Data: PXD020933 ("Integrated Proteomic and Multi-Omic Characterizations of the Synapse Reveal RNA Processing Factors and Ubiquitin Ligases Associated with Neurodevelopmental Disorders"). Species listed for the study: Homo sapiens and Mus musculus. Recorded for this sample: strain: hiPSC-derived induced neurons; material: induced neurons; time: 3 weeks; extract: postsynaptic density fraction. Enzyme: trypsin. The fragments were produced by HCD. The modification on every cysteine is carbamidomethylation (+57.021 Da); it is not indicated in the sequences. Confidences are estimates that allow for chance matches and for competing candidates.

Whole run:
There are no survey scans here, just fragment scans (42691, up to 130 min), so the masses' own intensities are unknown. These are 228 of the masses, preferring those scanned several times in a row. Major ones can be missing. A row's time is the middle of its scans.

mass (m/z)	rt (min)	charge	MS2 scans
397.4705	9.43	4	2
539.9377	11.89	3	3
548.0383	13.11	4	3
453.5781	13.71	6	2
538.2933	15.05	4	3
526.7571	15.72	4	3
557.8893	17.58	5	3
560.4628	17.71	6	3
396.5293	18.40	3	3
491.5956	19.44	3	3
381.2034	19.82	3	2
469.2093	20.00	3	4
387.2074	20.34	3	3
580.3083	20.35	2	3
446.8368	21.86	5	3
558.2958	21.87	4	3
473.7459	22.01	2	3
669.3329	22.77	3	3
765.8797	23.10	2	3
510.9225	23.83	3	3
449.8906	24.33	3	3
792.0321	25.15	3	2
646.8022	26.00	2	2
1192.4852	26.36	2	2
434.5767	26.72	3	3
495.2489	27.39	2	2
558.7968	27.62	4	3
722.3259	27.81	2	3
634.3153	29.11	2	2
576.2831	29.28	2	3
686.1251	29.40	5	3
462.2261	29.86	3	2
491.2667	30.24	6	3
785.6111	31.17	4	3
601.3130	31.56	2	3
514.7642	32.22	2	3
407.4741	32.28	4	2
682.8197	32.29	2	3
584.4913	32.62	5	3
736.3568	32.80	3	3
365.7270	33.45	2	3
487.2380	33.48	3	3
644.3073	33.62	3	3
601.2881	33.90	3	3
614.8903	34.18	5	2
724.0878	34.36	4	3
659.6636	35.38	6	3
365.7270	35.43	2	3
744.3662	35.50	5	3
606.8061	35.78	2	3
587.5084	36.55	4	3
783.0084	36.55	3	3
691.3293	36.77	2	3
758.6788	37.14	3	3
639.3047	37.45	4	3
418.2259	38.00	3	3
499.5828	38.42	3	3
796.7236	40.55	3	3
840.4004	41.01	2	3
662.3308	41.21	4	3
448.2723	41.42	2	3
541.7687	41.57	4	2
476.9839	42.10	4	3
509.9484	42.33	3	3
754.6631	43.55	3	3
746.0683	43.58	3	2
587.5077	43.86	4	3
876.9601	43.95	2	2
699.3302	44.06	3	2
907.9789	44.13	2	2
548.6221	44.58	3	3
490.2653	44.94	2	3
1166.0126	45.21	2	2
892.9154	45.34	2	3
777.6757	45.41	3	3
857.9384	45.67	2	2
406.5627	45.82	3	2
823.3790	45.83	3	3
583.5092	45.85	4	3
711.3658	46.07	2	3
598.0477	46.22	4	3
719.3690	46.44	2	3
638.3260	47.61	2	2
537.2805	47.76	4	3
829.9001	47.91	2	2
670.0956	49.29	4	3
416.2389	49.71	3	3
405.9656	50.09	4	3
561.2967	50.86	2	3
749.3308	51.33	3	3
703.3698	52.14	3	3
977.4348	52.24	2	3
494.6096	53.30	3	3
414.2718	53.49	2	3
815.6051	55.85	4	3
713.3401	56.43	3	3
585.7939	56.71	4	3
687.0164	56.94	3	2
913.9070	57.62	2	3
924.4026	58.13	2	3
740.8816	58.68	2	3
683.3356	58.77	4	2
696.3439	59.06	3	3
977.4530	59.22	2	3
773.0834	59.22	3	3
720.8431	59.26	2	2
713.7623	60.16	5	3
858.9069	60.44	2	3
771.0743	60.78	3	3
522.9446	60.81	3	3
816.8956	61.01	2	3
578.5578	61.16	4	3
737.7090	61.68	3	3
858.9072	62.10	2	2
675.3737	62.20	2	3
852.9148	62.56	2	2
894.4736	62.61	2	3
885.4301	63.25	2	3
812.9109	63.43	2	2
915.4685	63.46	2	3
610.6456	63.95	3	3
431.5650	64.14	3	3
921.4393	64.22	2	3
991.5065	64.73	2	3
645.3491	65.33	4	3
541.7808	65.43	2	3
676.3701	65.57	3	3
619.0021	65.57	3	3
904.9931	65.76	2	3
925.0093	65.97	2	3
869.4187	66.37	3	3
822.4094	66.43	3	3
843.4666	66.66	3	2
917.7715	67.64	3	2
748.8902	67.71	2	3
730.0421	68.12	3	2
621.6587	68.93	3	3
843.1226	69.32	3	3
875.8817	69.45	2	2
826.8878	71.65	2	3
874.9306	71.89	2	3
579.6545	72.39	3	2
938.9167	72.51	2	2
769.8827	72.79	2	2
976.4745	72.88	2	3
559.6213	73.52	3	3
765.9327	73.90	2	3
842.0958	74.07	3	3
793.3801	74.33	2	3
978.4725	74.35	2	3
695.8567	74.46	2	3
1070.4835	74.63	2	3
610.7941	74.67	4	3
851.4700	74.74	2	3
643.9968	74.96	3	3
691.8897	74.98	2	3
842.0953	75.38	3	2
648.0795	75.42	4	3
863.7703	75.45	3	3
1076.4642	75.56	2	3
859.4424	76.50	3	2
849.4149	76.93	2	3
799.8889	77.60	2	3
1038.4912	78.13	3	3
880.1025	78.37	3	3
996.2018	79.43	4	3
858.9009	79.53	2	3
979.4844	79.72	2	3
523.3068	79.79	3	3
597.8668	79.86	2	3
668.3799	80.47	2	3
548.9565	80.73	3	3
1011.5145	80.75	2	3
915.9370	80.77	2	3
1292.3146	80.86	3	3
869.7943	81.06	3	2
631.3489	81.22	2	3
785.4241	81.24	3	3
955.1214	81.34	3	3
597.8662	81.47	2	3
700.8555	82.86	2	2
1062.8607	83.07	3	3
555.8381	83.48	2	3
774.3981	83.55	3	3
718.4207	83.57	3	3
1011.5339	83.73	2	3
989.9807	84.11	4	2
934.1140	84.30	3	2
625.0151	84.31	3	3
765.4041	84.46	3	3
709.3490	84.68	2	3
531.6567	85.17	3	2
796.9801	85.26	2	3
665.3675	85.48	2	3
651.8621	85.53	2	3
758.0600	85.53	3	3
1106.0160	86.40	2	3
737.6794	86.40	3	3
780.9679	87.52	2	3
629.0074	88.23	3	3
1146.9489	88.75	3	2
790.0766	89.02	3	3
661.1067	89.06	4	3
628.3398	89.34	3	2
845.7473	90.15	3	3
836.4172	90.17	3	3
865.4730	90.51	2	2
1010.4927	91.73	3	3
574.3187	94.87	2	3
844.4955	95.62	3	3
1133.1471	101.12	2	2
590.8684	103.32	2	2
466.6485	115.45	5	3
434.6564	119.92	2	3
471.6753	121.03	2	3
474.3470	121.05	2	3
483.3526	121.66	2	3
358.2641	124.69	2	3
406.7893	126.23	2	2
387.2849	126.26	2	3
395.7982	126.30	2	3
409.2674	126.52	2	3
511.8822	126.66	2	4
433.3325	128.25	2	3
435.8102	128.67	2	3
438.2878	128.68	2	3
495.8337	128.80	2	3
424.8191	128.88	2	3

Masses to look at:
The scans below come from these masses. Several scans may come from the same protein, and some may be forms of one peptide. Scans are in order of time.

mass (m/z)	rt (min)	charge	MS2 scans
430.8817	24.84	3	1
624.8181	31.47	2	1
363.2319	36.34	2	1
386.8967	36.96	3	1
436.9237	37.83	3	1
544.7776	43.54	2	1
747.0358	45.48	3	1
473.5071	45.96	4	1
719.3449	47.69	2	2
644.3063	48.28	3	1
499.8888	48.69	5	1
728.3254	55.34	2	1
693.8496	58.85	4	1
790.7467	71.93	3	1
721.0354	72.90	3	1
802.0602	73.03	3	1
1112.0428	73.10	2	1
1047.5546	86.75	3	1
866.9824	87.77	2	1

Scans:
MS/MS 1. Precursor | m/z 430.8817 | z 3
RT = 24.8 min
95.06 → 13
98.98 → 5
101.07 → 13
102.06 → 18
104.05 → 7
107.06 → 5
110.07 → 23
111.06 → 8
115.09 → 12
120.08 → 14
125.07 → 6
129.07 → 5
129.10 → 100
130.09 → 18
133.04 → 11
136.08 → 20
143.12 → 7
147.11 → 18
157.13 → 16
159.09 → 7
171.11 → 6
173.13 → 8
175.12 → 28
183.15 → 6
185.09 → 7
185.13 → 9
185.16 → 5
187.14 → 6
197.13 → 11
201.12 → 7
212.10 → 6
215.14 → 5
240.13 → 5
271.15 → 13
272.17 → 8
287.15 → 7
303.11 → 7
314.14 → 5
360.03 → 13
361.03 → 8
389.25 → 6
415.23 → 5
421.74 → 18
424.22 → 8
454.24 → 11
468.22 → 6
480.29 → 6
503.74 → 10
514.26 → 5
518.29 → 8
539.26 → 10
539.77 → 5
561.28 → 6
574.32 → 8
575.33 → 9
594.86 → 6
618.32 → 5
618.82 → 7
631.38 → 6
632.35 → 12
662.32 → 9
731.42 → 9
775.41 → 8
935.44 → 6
Candidate peptides:
1. GGVAACITHNYK (0.99)
Identified fragments: 110.07 = imm(H); 129.10 = y_1-H2O; 130.09 = y_1-NH3; 133.04 = imm(C(cam)); 136.08 = imm(Y); 147.11 = y_1; 303.11 = int(AAC); 424.22 = y_3; 468.22 = y_7(2+); 503.74 = y_8(2+); 539.26 = y_9(2+); 561.28 = y_4; 662.32 = y_5; 775.41 = y_6; 935.44 = y_7

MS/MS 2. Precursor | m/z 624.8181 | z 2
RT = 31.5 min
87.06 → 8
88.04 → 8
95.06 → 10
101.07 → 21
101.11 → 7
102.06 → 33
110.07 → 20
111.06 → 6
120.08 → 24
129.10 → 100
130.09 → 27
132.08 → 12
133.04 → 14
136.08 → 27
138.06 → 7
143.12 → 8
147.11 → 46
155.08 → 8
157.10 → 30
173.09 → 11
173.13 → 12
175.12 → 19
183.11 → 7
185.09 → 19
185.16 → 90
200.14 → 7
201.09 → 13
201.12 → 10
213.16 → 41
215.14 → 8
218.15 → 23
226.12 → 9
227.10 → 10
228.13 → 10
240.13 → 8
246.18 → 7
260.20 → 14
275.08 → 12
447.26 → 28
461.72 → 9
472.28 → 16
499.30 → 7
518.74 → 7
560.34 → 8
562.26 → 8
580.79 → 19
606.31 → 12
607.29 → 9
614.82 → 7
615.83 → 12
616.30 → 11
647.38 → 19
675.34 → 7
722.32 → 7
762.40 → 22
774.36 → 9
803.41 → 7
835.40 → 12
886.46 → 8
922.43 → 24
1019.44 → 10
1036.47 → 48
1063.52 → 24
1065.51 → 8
Candidate peptides:
1. VLNCDSITQAK (0.99)
Identified fragments: 87.06 = imm(N); 88.04 = imm(D); 101.07 = imm(Q); 101.11 = imm(K); 129.10 = y_1-H2O; 130.09 = y_1-NH3; 133.04 = imm(C(cam)); 147.11 = y_1; 185.16 = a_2; 200.14 = y_2-H2O; 201.12 = y_2-NH3; 213.16 = b_2; 218.15 = y_2; 447.26 = y_4; 461.72 = y_8(2+); 518.74 = y_9(2+); 560.34 = y_5; 647.38 = y_6; 762.40 = y_7; 922.43 = y_8; 1019.44 = y_9-NH3; 1036.47 = y_9

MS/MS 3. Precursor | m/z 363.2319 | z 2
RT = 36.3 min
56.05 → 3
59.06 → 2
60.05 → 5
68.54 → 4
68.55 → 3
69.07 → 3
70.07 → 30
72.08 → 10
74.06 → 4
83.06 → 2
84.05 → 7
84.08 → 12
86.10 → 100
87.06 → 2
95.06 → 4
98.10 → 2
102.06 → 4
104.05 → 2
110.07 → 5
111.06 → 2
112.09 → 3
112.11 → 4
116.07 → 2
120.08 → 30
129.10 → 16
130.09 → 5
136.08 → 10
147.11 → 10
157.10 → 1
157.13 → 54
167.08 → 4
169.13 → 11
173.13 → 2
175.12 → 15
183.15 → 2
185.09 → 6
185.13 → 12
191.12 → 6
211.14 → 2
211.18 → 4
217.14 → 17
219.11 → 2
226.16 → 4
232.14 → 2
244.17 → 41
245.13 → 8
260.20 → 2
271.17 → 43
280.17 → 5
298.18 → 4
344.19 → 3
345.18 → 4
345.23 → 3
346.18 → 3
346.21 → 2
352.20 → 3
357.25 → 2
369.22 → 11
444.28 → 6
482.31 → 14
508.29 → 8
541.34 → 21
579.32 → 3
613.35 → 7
Candidate peptides:
1. ALPSIPK (0.99)
Identified fragments: 60.05 = imm(S); 70.07 = imm(P); 84.08 = imm(K-NH3); 86.10 = imm(L/I); 129.10 = y_1-H2O; 130.09 = y_1-NH3; 147.11 = y_1; 157.10 = int(PS-CO); 157.13 = a_2; 167.08 = int(PS-H2O); 183.15 = int(LP-CO); 185.09 = int(PS); 185.13 = b_2; 211.14 = int(LP); 226.16 = y_2-H2O; 244.17 = y_2; 271.17 = y_5(2+); 280.17 = int(LPS-H2O); 298.18 = int(LPS); 357.25 = y_3; 444.28 = y_4; 541.34 = y_5

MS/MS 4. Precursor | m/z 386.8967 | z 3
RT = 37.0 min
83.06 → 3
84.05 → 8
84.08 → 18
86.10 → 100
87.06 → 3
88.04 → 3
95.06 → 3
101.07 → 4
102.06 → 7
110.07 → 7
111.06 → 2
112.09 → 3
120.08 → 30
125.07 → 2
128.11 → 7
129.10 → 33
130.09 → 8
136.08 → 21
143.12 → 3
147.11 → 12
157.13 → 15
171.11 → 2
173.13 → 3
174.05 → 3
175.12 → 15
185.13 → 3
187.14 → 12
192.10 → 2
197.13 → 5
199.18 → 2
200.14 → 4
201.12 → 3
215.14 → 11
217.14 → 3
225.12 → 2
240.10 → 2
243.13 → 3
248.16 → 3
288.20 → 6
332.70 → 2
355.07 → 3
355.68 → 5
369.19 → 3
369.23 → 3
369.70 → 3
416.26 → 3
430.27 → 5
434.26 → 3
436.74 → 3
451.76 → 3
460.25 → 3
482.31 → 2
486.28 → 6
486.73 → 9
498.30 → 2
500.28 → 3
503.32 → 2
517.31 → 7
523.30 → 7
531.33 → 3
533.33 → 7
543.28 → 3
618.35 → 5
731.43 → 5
Candidate peptides:
1. IGEKLDSLGVK (0.99)
Identified fragments: 84.05 = imm(E-H2O); 84.08 = imm(K-NH3); 86.10 = imm(L/I); 88.04 = imm(D); 102.06 = imm(E); 129.10 = y_1-H2O; 130.09 = y_1-NH3; 143.12 = a_2; 147.11 = y_1; 171.11 = b_2; 430.27 = y_8(2+); 503.32 = y_5; 523.30 = y_10(2+); 618.35 = y_6; 731.43 = y_7

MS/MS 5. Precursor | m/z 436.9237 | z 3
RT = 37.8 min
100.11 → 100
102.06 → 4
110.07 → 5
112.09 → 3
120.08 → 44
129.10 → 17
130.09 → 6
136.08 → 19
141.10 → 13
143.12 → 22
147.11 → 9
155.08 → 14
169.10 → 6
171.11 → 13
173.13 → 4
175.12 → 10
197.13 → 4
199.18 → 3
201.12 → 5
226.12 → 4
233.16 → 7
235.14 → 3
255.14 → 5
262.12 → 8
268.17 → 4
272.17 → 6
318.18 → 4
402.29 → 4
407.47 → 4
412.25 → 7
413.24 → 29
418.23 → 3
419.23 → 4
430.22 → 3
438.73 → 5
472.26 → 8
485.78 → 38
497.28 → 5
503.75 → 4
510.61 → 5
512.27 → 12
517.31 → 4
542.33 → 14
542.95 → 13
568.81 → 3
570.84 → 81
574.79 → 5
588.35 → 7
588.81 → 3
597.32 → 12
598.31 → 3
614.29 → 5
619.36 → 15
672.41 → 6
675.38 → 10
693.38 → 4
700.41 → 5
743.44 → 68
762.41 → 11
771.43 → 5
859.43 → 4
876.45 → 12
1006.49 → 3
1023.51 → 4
Candidate peptides:
1. APGIFLGRPQPR (0.99)
Identified fragments: 112.09 = imm(R-NH3); 120.08 = imm(F); 141.10 = a_2; 169.10 = b_2; 175.12 = y_1; 226.12 = b_3; 255.14 = y_2-NH3; 268.17 = int(PGI); 272.17 = y_2; 318.18 = int(GIF); 412.25 = y_7(2+); 413.24 = y_11(3+); 485.78 = y_8(2+); 497.28 = y_4; 542.33 = y_9(2+); 570.84 = y_10(2+); 619.36 = y_11(2+); 693.38 = y_6-NH3
Probably co-isolated: IGLFNSSADRVK (3+, m/z 436.24): 147.11 = y_1; 171.11 = b_2; 517.31 = y_4; 588.35 = y_5; 675.38 = y_6; 762.41 = y_7; 876.45 = y_8

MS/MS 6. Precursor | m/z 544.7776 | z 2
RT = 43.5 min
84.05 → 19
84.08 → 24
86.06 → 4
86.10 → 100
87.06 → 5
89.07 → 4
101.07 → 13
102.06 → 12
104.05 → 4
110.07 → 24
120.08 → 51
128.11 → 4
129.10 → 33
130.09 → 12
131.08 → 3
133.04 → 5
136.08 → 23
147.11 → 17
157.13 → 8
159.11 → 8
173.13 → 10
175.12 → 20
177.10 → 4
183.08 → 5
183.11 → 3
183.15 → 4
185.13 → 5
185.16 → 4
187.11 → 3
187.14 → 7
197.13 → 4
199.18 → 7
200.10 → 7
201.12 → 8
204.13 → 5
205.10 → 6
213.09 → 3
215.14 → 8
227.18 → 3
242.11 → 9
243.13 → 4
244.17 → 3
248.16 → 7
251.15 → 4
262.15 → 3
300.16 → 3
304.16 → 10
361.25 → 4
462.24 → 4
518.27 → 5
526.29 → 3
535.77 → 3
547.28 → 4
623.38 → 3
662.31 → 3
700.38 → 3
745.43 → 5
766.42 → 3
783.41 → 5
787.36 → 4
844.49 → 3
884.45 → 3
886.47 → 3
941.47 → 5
Candidate peptides:
1. FGTCYVLTK (0.99)
Identified fragments: 84.08 = imm(K-NH3); 86.10 = imm(L/I); 120.08 = imm(F); 129.10 = y_1-H2O; 130.09 = y_1-NH3; 133.04 = imm(C(cam)); 136.08 = imm(Y); 147.11 = y_1; 177.10 = a_2; 187.14 = int(LT-CO); 197.13 = int(LT-H2O); 205.10 = b_2; 215.14 = int(LT); 248.16 = y_2; 361.25 = y_3; 462.24 = y_8-H2O(2+); 535.77 = parent-H2O(2+); 623.38 = y_5; 783.41 = y_6; 884.45 = y_7; 941.47 = y_8

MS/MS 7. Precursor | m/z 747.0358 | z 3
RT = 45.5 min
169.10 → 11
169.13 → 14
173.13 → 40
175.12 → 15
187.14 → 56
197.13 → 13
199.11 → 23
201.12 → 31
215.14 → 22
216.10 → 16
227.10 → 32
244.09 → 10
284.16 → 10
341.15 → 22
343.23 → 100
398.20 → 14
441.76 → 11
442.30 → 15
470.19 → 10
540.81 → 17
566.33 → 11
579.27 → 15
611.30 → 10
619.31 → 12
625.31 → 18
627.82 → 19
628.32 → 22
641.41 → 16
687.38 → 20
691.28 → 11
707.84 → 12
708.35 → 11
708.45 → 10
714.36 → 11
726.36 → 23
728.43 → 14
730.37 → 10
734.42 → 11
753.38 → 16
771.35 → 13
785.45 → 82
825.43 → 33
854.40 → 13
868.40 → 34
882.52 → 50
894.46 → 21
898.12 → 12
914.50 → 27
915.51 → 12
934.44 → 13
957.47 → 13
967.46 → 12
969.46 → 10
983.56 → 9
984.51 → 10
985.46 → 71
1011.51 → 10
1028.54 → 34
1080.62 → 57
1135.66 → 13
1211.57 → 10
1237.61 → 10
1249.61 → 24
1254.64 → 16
Candidate peptides:
1. TLTLHCVCPENEGSAQVPVK (0.99)
Identified fragments: 187.14 = a_2; 197.13 = b_2-H2O; 199.11 = int(PE-CO); 215.14 = b_2; 216.10 = int(GSA); 227.10 = int(PE); 244.09 = int(EN); 341.15 = int(PEN); 343.23 = y_3; 442.30 = y_4; 470.19 = int(PENE); 566.33 = b_5; 619.31 = y_12-NH3(2+); 627.82 = y_12(2+); 628.32 = y_12(2+) isotope; 641.41 = y_6; 707.84 = y_13(2+); 708.35 = b_6-H2O; 726.36 = b_6; 728.43 = y_7; 785.45 = y_8; 825.43 = b_7; 914.50 = y_9; 957.47 = a_8; 967.46 = b_8-H2O; 985.46 = b_8; 1011.51 = y_10-NH3; 1028.54 = y_10; 1211.57 = b_10; 1237.61 = y_12-NH3; 1254.64 = y_12

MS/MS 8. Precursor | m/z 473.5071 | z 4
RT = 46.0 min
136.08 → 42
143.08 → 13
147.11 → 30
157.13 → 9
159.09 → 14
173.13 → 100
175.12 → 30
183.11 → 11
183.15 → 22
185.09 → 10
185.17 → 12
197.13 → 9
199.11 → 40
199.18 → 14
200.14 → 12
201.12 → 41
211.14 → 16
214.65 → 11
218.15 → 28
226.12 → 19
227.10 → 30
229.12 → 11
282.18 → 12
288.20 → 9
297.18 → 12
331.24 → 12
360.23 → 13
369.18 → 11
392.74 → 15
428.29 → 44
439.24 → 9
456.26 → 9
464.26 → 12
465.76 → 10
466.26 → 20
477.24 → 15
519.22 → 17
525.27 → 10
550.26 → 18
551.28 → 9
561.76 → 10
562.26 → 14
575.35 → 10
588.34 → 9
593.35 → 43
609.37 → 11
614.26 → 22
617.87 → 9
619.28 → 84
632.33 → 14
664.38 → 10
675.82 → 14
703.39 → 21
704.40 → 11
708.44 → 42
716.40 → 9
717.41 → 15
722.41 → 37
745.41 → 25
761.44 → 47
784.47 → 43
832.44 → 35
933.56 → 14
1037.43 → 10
Candidate peptides:
1. TVWHRPQGCDIIPLAK (0.99)
Identified fragments: 147.11 = y_1; 159.09 = imm(W); 173.13 = a_2; 183.11 = b_2-H2O; 200.14 = y_2-H2O; 201.12 = b_2; 214.65 = y_4(2+); 218.15 = y_2; 282.18 = int(PLA); 331.24 = y_3; 428.29 = y_4; 456.26 = y_8-H2O(2+); 619.28 = b_10(2+); 675.82 = b_11(2+)

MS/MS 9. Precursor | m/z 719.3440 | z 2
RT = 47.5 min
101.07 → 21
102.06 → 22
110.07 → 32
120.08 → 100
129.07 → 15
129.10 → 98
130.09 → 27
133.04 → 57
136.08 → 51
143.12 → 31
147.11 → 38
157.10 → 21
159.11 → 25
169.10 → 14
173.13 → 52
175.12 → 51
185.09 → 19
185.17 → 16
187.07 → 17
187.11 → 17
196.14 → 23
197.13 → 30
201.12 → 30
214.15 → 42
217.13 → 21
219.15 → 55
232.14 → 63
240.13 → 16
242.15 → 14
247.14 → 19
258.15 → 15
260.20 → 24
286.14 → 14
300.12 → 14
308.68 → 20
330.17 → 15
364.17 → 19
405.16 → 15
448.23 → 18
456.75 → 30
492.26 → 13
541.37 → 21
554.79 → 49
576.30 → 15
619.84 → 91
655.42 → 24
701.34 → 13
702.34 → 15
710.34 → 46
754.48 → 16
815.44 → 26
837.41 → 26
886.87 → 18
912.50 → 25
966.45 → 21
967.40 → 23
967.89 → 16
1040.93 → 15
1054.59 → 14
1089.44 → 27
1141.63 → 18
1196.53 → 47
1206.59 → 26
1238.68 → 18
Candidate peptides:
1. QITEENFQLCR (0.99)
Identified fragments: 101.07 = a_1; 102.06 = imm(E); 120.08 = imm(F); 133.04 = imm(C(cam)); 175.12 = y_1; 214.15 = a_2; 242.15 = b_2; 448.23 = y_3; 576.30 = y_4; 710.34 = parent-H2O(2+); 837.41 = y_6; 966.45 = y_7; 1196.53 = y_9
Probably co-isolated: TVPSDNAVNPAILK (2+, m/z 719.90): 147.11 = y_1; 201.12 = b_2; 260.20 = y_2; 541.37 = y_5; 655.42 = y_6; 754.48 = y_7; 1054.59 = y_10; 1238.68 = y_12

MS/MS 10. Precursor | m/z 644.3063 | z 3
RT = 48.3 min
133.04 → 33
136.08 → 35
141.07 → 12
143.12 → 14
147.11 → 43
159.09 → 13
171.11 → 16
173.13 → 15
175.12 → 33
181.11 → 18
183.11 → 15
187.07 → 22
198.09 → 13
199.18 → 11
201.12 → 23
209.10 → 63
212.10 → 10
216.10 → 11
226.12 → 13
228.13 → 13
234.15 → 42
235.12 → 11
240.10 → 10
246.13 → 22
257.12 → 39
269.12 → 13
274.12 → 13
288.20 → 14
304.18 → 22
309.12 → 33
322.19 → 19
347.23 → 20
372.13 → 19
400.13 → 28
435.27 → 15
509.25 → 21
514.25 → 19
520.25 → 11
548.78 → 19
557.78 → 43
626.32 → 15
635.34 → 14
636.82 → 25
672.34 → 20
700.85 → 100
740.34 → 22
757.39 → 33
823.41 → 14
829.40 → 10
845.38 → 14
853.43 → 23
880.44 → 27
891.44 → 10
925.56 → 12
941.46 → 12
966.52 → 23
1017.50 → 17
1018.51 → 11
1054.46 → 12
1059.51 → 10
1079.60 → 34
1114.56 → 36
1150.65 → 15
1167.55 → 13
Candidate peptides:
1. EGACLGASAPHGFAEELSK (0.99)
Identified fragments: 133.04 = imm(C(cam)); 147.11 = y_1; 187.07 = b_2; 198.09 = int(GAS-H2O); 216.10 = int(GAS); 234.15 = y_2; 240.10 = b_3-H2O; 347.23 = y_3; 400.13 = b_4-H2O; 509.25 = y_9(2+); 548.78 = y_10-H2O(2+); 557.78 = y_10(2+); 636.82 = y_12(2+); 672.34 = y_13(2+); 700.85 = y_14(2+); 757.39 = y_15(2+); 880.44 = y_8; 1017.50 = y_9; 1114.56 = y_10

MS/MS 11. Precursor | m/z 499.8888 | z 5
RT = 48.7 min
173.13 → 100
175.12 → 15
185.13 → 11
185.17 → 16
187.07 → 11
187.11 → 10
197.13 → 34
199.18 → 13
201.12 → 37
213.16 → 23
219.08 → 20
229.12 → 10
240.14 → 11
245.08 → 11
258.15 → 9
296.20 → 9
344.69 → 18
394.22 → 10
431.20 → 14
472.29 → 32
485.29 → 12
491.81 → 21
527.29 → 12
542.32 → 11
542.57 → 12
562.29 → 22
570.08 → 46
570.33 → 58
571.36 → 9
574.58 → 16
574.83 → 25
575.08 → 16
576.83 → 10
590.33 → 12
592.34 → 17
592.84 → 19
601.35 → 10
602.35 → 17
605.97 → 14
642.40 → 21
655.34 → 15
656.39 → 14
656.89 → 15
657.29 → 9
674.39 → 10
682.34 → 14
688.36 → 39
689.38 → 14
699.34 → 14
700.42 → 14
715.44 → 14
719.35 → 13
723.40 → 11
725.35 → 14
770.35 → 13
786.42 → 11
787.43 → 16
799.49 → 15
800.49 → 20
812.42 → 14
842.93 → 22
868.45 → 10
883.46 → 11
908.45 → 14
Candidate peptides: unidentified

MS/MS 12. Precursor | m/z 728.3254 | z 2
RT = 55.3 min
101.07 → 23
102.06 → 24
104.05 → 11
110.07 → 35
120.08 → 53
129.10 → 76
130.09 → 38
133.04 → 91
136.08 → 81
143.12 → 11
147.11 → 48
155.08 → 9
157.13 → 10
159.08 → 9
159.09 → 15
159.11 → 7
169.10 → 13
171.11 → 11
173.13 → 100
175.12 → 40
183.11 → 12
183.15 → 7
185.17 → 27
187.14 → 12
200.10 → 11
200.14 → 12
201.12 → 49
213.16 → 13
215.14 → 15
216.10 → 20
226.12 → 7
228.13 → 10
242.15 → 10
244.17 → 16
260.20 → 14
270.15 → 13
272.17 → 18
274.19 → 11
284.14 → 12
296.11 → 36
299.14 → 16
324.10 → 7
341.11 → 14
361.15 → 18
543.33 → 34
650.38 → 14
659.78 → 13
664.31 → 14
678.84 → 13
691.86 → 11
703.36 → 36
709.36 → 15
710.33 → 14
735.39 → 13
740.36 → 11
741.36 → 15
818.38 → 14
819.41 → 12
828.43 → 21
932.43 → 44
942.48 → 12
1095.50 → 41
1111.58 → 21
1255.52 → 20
Candidate peptides:
1. SLCYNDCPWIK (0.99)
Identified fragments: 129.10 = y_1-H2O; 130.09 = y_1-NH3; 133.04 = imm(C(cam)); 136.08 = imm(Y); 147.11 = y_1; 159.09 = imm(W); 173.13 = a_2; 183.11 = b_2-H2O; 201.12 = b_2; 260.20 = y_2; 361.15 = b_3; 543.33 = y_4; 703.36 = y_5; 818.38 = y_6; 932.43 = y_7; 1095.50 = y_8; 1255.52 = y_9

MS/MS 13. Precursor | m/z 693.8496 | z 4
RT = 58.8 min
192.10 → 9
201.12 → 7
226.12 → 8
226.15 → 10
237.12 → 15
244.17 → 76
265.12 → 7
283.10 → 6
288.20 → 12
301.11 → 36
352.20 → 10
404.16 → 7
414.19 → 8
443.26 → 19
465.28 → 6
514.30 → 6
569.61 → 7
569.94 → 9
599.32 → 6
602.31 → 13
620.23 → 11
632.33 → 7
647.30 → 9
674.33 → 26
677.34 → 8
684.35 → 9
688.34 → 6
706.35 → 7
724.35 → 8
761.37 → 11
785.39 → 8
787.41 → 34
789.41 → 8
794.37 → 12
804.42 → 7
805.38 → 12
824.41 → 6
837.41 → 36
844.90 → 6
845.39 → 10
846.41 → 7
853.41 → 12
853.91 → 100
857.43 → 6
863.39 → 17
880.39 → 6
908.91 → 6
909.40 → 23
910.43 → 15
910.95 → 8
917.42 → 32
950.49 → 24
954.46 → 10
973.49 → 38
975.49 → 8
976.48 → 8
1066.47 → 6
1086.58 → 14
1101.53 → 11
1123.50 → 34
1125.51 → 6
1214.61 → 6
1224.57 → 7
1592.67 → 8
Candidate peptides:
1. THLIQEDILPYCRPTFPTSNNPR isolated at M+3 (0.90)
Identified fragments: 352.20 = b_3; 414.19 = int(CRP); 465.28 = b_4; 569.61 = y_14(3+); 569.94 = y_14(3+) isotope; 688.34 = y_6; 785.39 = y_7; 805.38 = y_13(2+); 837.41 = b_7; 844.90 = y_14-H2O(2+); 845.39 = y_14-NH3(2+); 853.91 = y_14(2+); 910.95 = b_15-NH3(2+); 950.49 = b_8

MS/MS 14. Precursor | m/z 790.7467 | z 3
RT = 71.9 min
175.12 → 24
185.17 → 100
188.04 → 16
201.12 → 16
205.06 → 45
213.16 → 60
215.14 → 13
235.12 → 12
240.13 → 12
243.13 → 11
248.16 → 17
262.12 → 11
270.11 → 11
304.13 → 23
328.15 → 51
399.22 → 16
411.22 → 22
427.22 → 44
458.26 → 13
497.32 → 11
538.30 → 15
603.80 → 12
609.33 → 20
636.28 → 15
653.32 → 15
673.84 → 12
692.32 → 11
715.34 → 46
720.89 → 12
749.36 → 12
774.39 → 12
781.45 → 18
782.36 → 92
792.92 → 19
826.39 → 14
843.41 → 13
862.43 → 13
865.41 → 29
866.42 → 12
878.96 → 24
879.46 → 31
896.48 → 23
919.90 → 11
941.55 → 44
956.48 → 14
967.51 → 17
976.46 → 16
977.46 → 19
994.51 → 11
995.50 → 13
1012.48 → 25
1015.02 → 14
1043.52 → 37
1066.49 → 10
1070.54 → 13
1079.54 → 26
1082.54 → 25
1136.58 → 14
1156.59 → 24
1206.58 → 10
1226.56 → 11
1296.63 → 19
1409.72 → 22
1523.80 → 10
Candidate peptides:
1. VLENSAPHLLDVDADSGLLYTK (0.99)
Identified fragments: 185.17 = a_2; 213.16 = b_2; 248.16 = y_2; 411.22 = y_3; 781.45 = y_7; 878.96 = y_16(2+); 879.46 = y_16(2+) isotope; 896.48 = y_8; 967.51 = y_9; 1015.02 = y_19(2+); 1070.54 = y_20-H2O(2+); 1079.54 = y_20(2+); 1082.54 = y_10; 1296.63 = y_12; 1409.72 = y_13

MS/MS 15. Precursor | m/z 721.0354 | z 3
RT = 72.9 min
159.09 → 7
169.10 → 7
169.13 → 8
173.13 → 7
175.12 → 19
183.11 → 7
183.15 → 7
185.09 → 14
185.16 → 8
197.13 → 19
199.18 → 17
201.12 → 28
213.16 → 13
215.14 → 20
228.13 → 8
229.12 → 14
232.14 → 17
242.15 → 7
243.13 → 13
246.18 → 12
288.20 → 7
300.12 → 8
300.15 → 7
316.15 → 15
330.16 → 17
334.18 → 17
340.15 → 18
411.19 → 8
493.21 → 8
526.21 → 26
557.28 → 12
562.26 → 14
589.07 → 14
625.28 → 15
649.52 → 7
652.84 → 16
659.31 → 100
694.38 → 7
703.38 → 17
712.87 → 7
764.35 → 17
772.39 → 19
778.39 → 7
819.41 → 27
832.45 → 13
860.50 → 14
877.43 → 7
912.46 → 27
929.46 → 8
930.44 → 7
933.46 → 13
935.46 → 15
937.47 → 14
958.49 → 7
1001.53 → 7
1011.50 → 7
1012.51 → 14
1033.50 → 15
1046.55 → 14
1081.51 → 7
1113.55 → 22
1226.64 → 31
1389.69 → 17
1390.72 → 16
Candidate peptides:
1. SDLENVRDLALYLPSQDGR (0.90)
Identified fragments: 175.12 = y_1; 232.14 = y_2; 300.15 = int(DLA); 316.15 = b_3; 330.16 = y_6(2+); 557.28 = b_10(2+); 562.26 = y_5; 659.31 = y_6; 772.39 = y_7; 935.46 = y_8; 1113.55 = b_10; 1226.64 = b_11; 1389.69 = b_12

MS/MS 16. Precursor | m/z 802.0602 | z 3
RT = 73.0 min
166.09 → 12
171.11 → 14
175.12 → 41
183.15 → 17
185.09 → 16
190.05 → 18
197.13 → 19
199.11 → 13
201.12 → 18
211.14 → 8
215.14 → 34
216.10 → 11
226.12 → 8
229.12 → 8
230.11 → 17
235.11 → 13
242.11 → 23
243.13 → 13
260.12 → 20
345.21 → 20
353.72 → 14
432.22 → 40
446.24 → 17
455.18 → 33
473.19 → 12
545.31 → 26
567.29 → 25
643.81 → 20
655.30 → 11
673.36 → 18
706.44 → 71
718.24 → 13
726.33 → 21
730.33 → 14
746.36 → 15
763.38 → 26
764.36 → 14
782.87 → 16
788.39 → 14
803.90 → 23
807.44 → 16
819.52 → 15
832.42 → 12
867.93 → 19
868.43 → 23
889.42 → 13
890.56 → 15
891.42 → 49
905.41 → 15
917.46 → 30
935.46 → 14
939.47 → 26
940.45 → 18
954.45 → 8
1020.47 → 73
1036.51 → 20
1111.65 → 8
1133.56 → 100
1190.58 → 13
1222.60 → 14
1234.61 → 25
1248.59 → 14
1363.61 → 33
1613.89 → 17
Candidate peptides:
1. TQSEQVYSFVTPTFDQVSPSR isolated at M+1 (0.99)
Identified fragments: 175.12 = y_1; 230.11 = b_2; 446.24 = y_4; 545.31 = y_5; 567.29 = y_10(2+); 655.30 = b_6-H2O; 673.36 = y_6; 788.39 = y_7; 905.41 = b_8-H2O; 917.46 = y_8-H2O; 935.46 = y_8; 1036.51 = y_9; 1133.56 = y_10; 1234.61 = y_11

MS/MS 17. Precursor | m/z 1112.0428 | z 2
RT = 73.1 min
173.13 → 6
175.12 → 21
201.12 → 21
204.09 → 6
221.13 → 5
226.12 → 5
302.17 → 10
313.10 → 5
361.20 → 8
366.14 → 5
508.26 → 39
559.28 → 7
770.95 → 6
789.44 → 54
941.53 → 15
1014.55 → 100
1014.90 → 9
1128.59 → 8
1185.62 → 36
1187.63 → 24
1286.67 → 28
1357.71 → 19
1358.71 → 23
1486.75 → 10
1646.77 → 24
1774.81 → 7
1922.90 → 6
Candidate peptides:
1. TVTFQCEATGNPQPAIFWR (0.99)
Identified fragments: 173.13 = a_2; 175.12 = y_1; 201.12 = b_2; 226.12 = int(PQ); 302.17 = b_3; 361.20 = y_2; 508.26 = y_3; 559.28 = b_5-H2O; 789.44 = y_6; 1014.55 = y_8; 1128.59 = y_9; 1185.62 = y_10; 1286.67 = y_11; 1357.71 = y_12; 1358.71 = y_12 isotope; 1486.75 = y_13; 1646.77 = y_14; 1774.81 = y_15

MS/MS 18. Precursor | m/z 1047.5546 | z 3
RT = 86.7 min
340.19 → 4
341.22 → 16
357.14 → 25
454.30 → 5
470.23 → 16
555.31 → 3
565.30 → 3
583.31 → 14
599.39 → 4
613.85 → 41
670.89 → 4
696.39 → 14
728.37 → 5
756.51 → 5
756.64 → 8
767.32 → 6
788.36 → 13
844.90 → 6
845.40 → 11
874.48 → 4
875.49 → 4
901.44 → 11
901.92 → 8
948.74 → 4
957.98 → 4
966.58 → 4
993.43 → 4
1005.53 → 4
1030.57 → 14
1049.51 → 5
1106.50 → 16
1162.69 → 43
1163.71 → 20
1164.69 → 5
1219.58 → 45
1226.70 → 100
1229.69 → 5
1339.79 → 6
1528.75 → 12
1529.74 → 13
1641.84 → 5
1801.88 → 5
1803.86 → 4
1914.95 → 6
Candidate peptides:
1. VHSPEGCPEILPSGDLLIPVGVM[+15.9949]QPLTLR (0.90)
Identified fragments: 340.19 = int(PEI); 357.14 = int(PSGD); 470.23 = int(PSGDL); 583.31 = int(PSGDLL); 599.39 = y_5; 613.85 = y_11(2+); 767.32 = b_7; 788.36 = b_15(2+); 844.90 = b_16(2+); 845.40 = b_16(2+) isotope; 874.48 = y_7; 901.44 = b_17(2+); 957.98 = b_18(2+); 966.58 = y_9-CH4SO; 993.43 = b_9; 1030.57 = y_9; 1106.50 = b_10; 1162.69 = y_11-CH4SO; 1219.58 = b_11; 1226.70 = y_11; 1339.79 = y_12; 1801.88 = b_17; 1914.95 = b_18

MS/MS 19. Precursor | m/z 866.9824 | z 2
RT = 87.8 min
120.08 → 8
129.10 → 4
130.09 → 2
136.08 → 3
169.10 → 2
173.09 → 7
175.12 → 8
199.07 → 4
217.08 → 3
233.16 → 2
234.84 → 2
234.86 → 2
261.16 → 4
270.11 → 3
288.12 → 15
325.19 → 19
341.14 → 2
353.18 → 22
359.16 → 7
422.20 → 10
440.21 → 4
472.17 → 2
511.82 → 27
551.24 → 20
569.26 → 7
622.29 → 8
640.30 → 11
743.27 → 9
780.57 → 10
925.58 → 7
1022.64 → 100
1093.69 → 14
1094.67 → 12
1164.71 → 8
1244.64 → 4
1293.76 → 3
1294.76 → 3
Candidate peptides:
1. [-17.0265]-QGALSEAAPPGTVIALVR (0.90)
Identified fragments: 169.10 = int(AP); 175.12 = y_1; 199.07 = int(SE-H2O); 217.08 = int(SE); 270.11 = int(SEA-H2O); 288.12 = int(SEA); 325.19 = a_4; 353.18 = b_4; 359.16 = int(SEAA); 422.20 = b_5-H2O; 440.21 = b_5; 511.82 = y_10(2+); 551.24 = b_6-H2O; 569.26 = b_6; 622.29 = b_7-H2O; 640.30 = b_7; 925.58 = y_9; 1022.64 = y_10; 1164.71 = y_12; 1293.76 = y_13; 1294.76 = y_13 isotope

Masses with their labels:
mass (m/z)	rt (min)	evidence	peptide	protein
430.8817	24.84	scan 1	GGVAACITHNYK	SACS
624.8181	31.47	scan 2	VLNCDSITQAK	PLXNA3
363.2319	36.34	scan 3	ALPSIPK	PTK2
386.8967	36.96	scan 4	IGEKLDSLGVK	SACS
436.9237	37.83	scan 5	APGIFLGRPQPR	PLXNA3
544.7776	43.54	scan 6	FGTCYVLTK	SACS
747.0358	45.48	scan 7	TLTLHCVCPENEGSAQVPVK	PLXNA3
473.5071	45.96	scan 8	TVWHRPQGCDIIPLAK	ARHGAP39
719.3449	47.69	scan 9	QITEENFQLCR	SACS
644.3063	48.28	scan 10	EGACLGASAPHGFAEELSK	PLXNA3
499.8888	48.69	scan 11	unassigned	-
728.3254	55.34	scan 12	SLCYNDCPWIK	SACS
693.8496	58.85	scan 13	THLIQEDILPYCRPTFPTSNNPR isolated at M+3	ROBO1
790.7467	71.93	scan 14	VLENSAPHLLDVDADSGLLYTK	PCDH17
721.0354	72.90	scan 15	SDLENVRDLALYLPSQDGR	SACS
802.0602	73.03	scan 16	TQSEQVYSFVTPTFDQVSPSR isolated at M+1	PLXNA3
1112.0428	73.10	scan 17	TVTFQCEATGNPQPAIFWR	ROBO1
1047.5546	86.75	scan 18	VHSPEGCPEILPSGDLLIPVGVM[+15.9949]QPLTLR	PLXNA3
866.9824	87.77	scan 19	[-17.0265]-QGALSEAAPPGTVIALVR	PCDH17

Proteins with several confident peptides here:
- Scans 1, 4, 6, 9, 12 and 15: 6 peptides of Sacsin (SACS, Q9NZJ4). These scans cover residues 2415-2425, 2465-2475, 2851-2862, 3426-3434, 3897-3915 and 4132-4142 of its 4579 residues.
- Scans 2, 5, 7, 10, 16 and 18: 6 peptides of Plexin-A3 (PLXNA3, P51805). These scans cover residues 520-538, 677-705, 924-944, 1081-1092 and 1477-1507 of its 1871 residues.
- Scans 13 and 17: 2 peptides of Roundabout homolog 1 (ROBO1, Q9Y6N7). These scans cover residues 367-385 and 1577-1599 of its 1651 residues.
- Scans 14 and 19: 2 peptides of Protocadherin-17 (PCDH17, O14917). These scans cover residues 66-87 and 358-375 of its 1159 residues.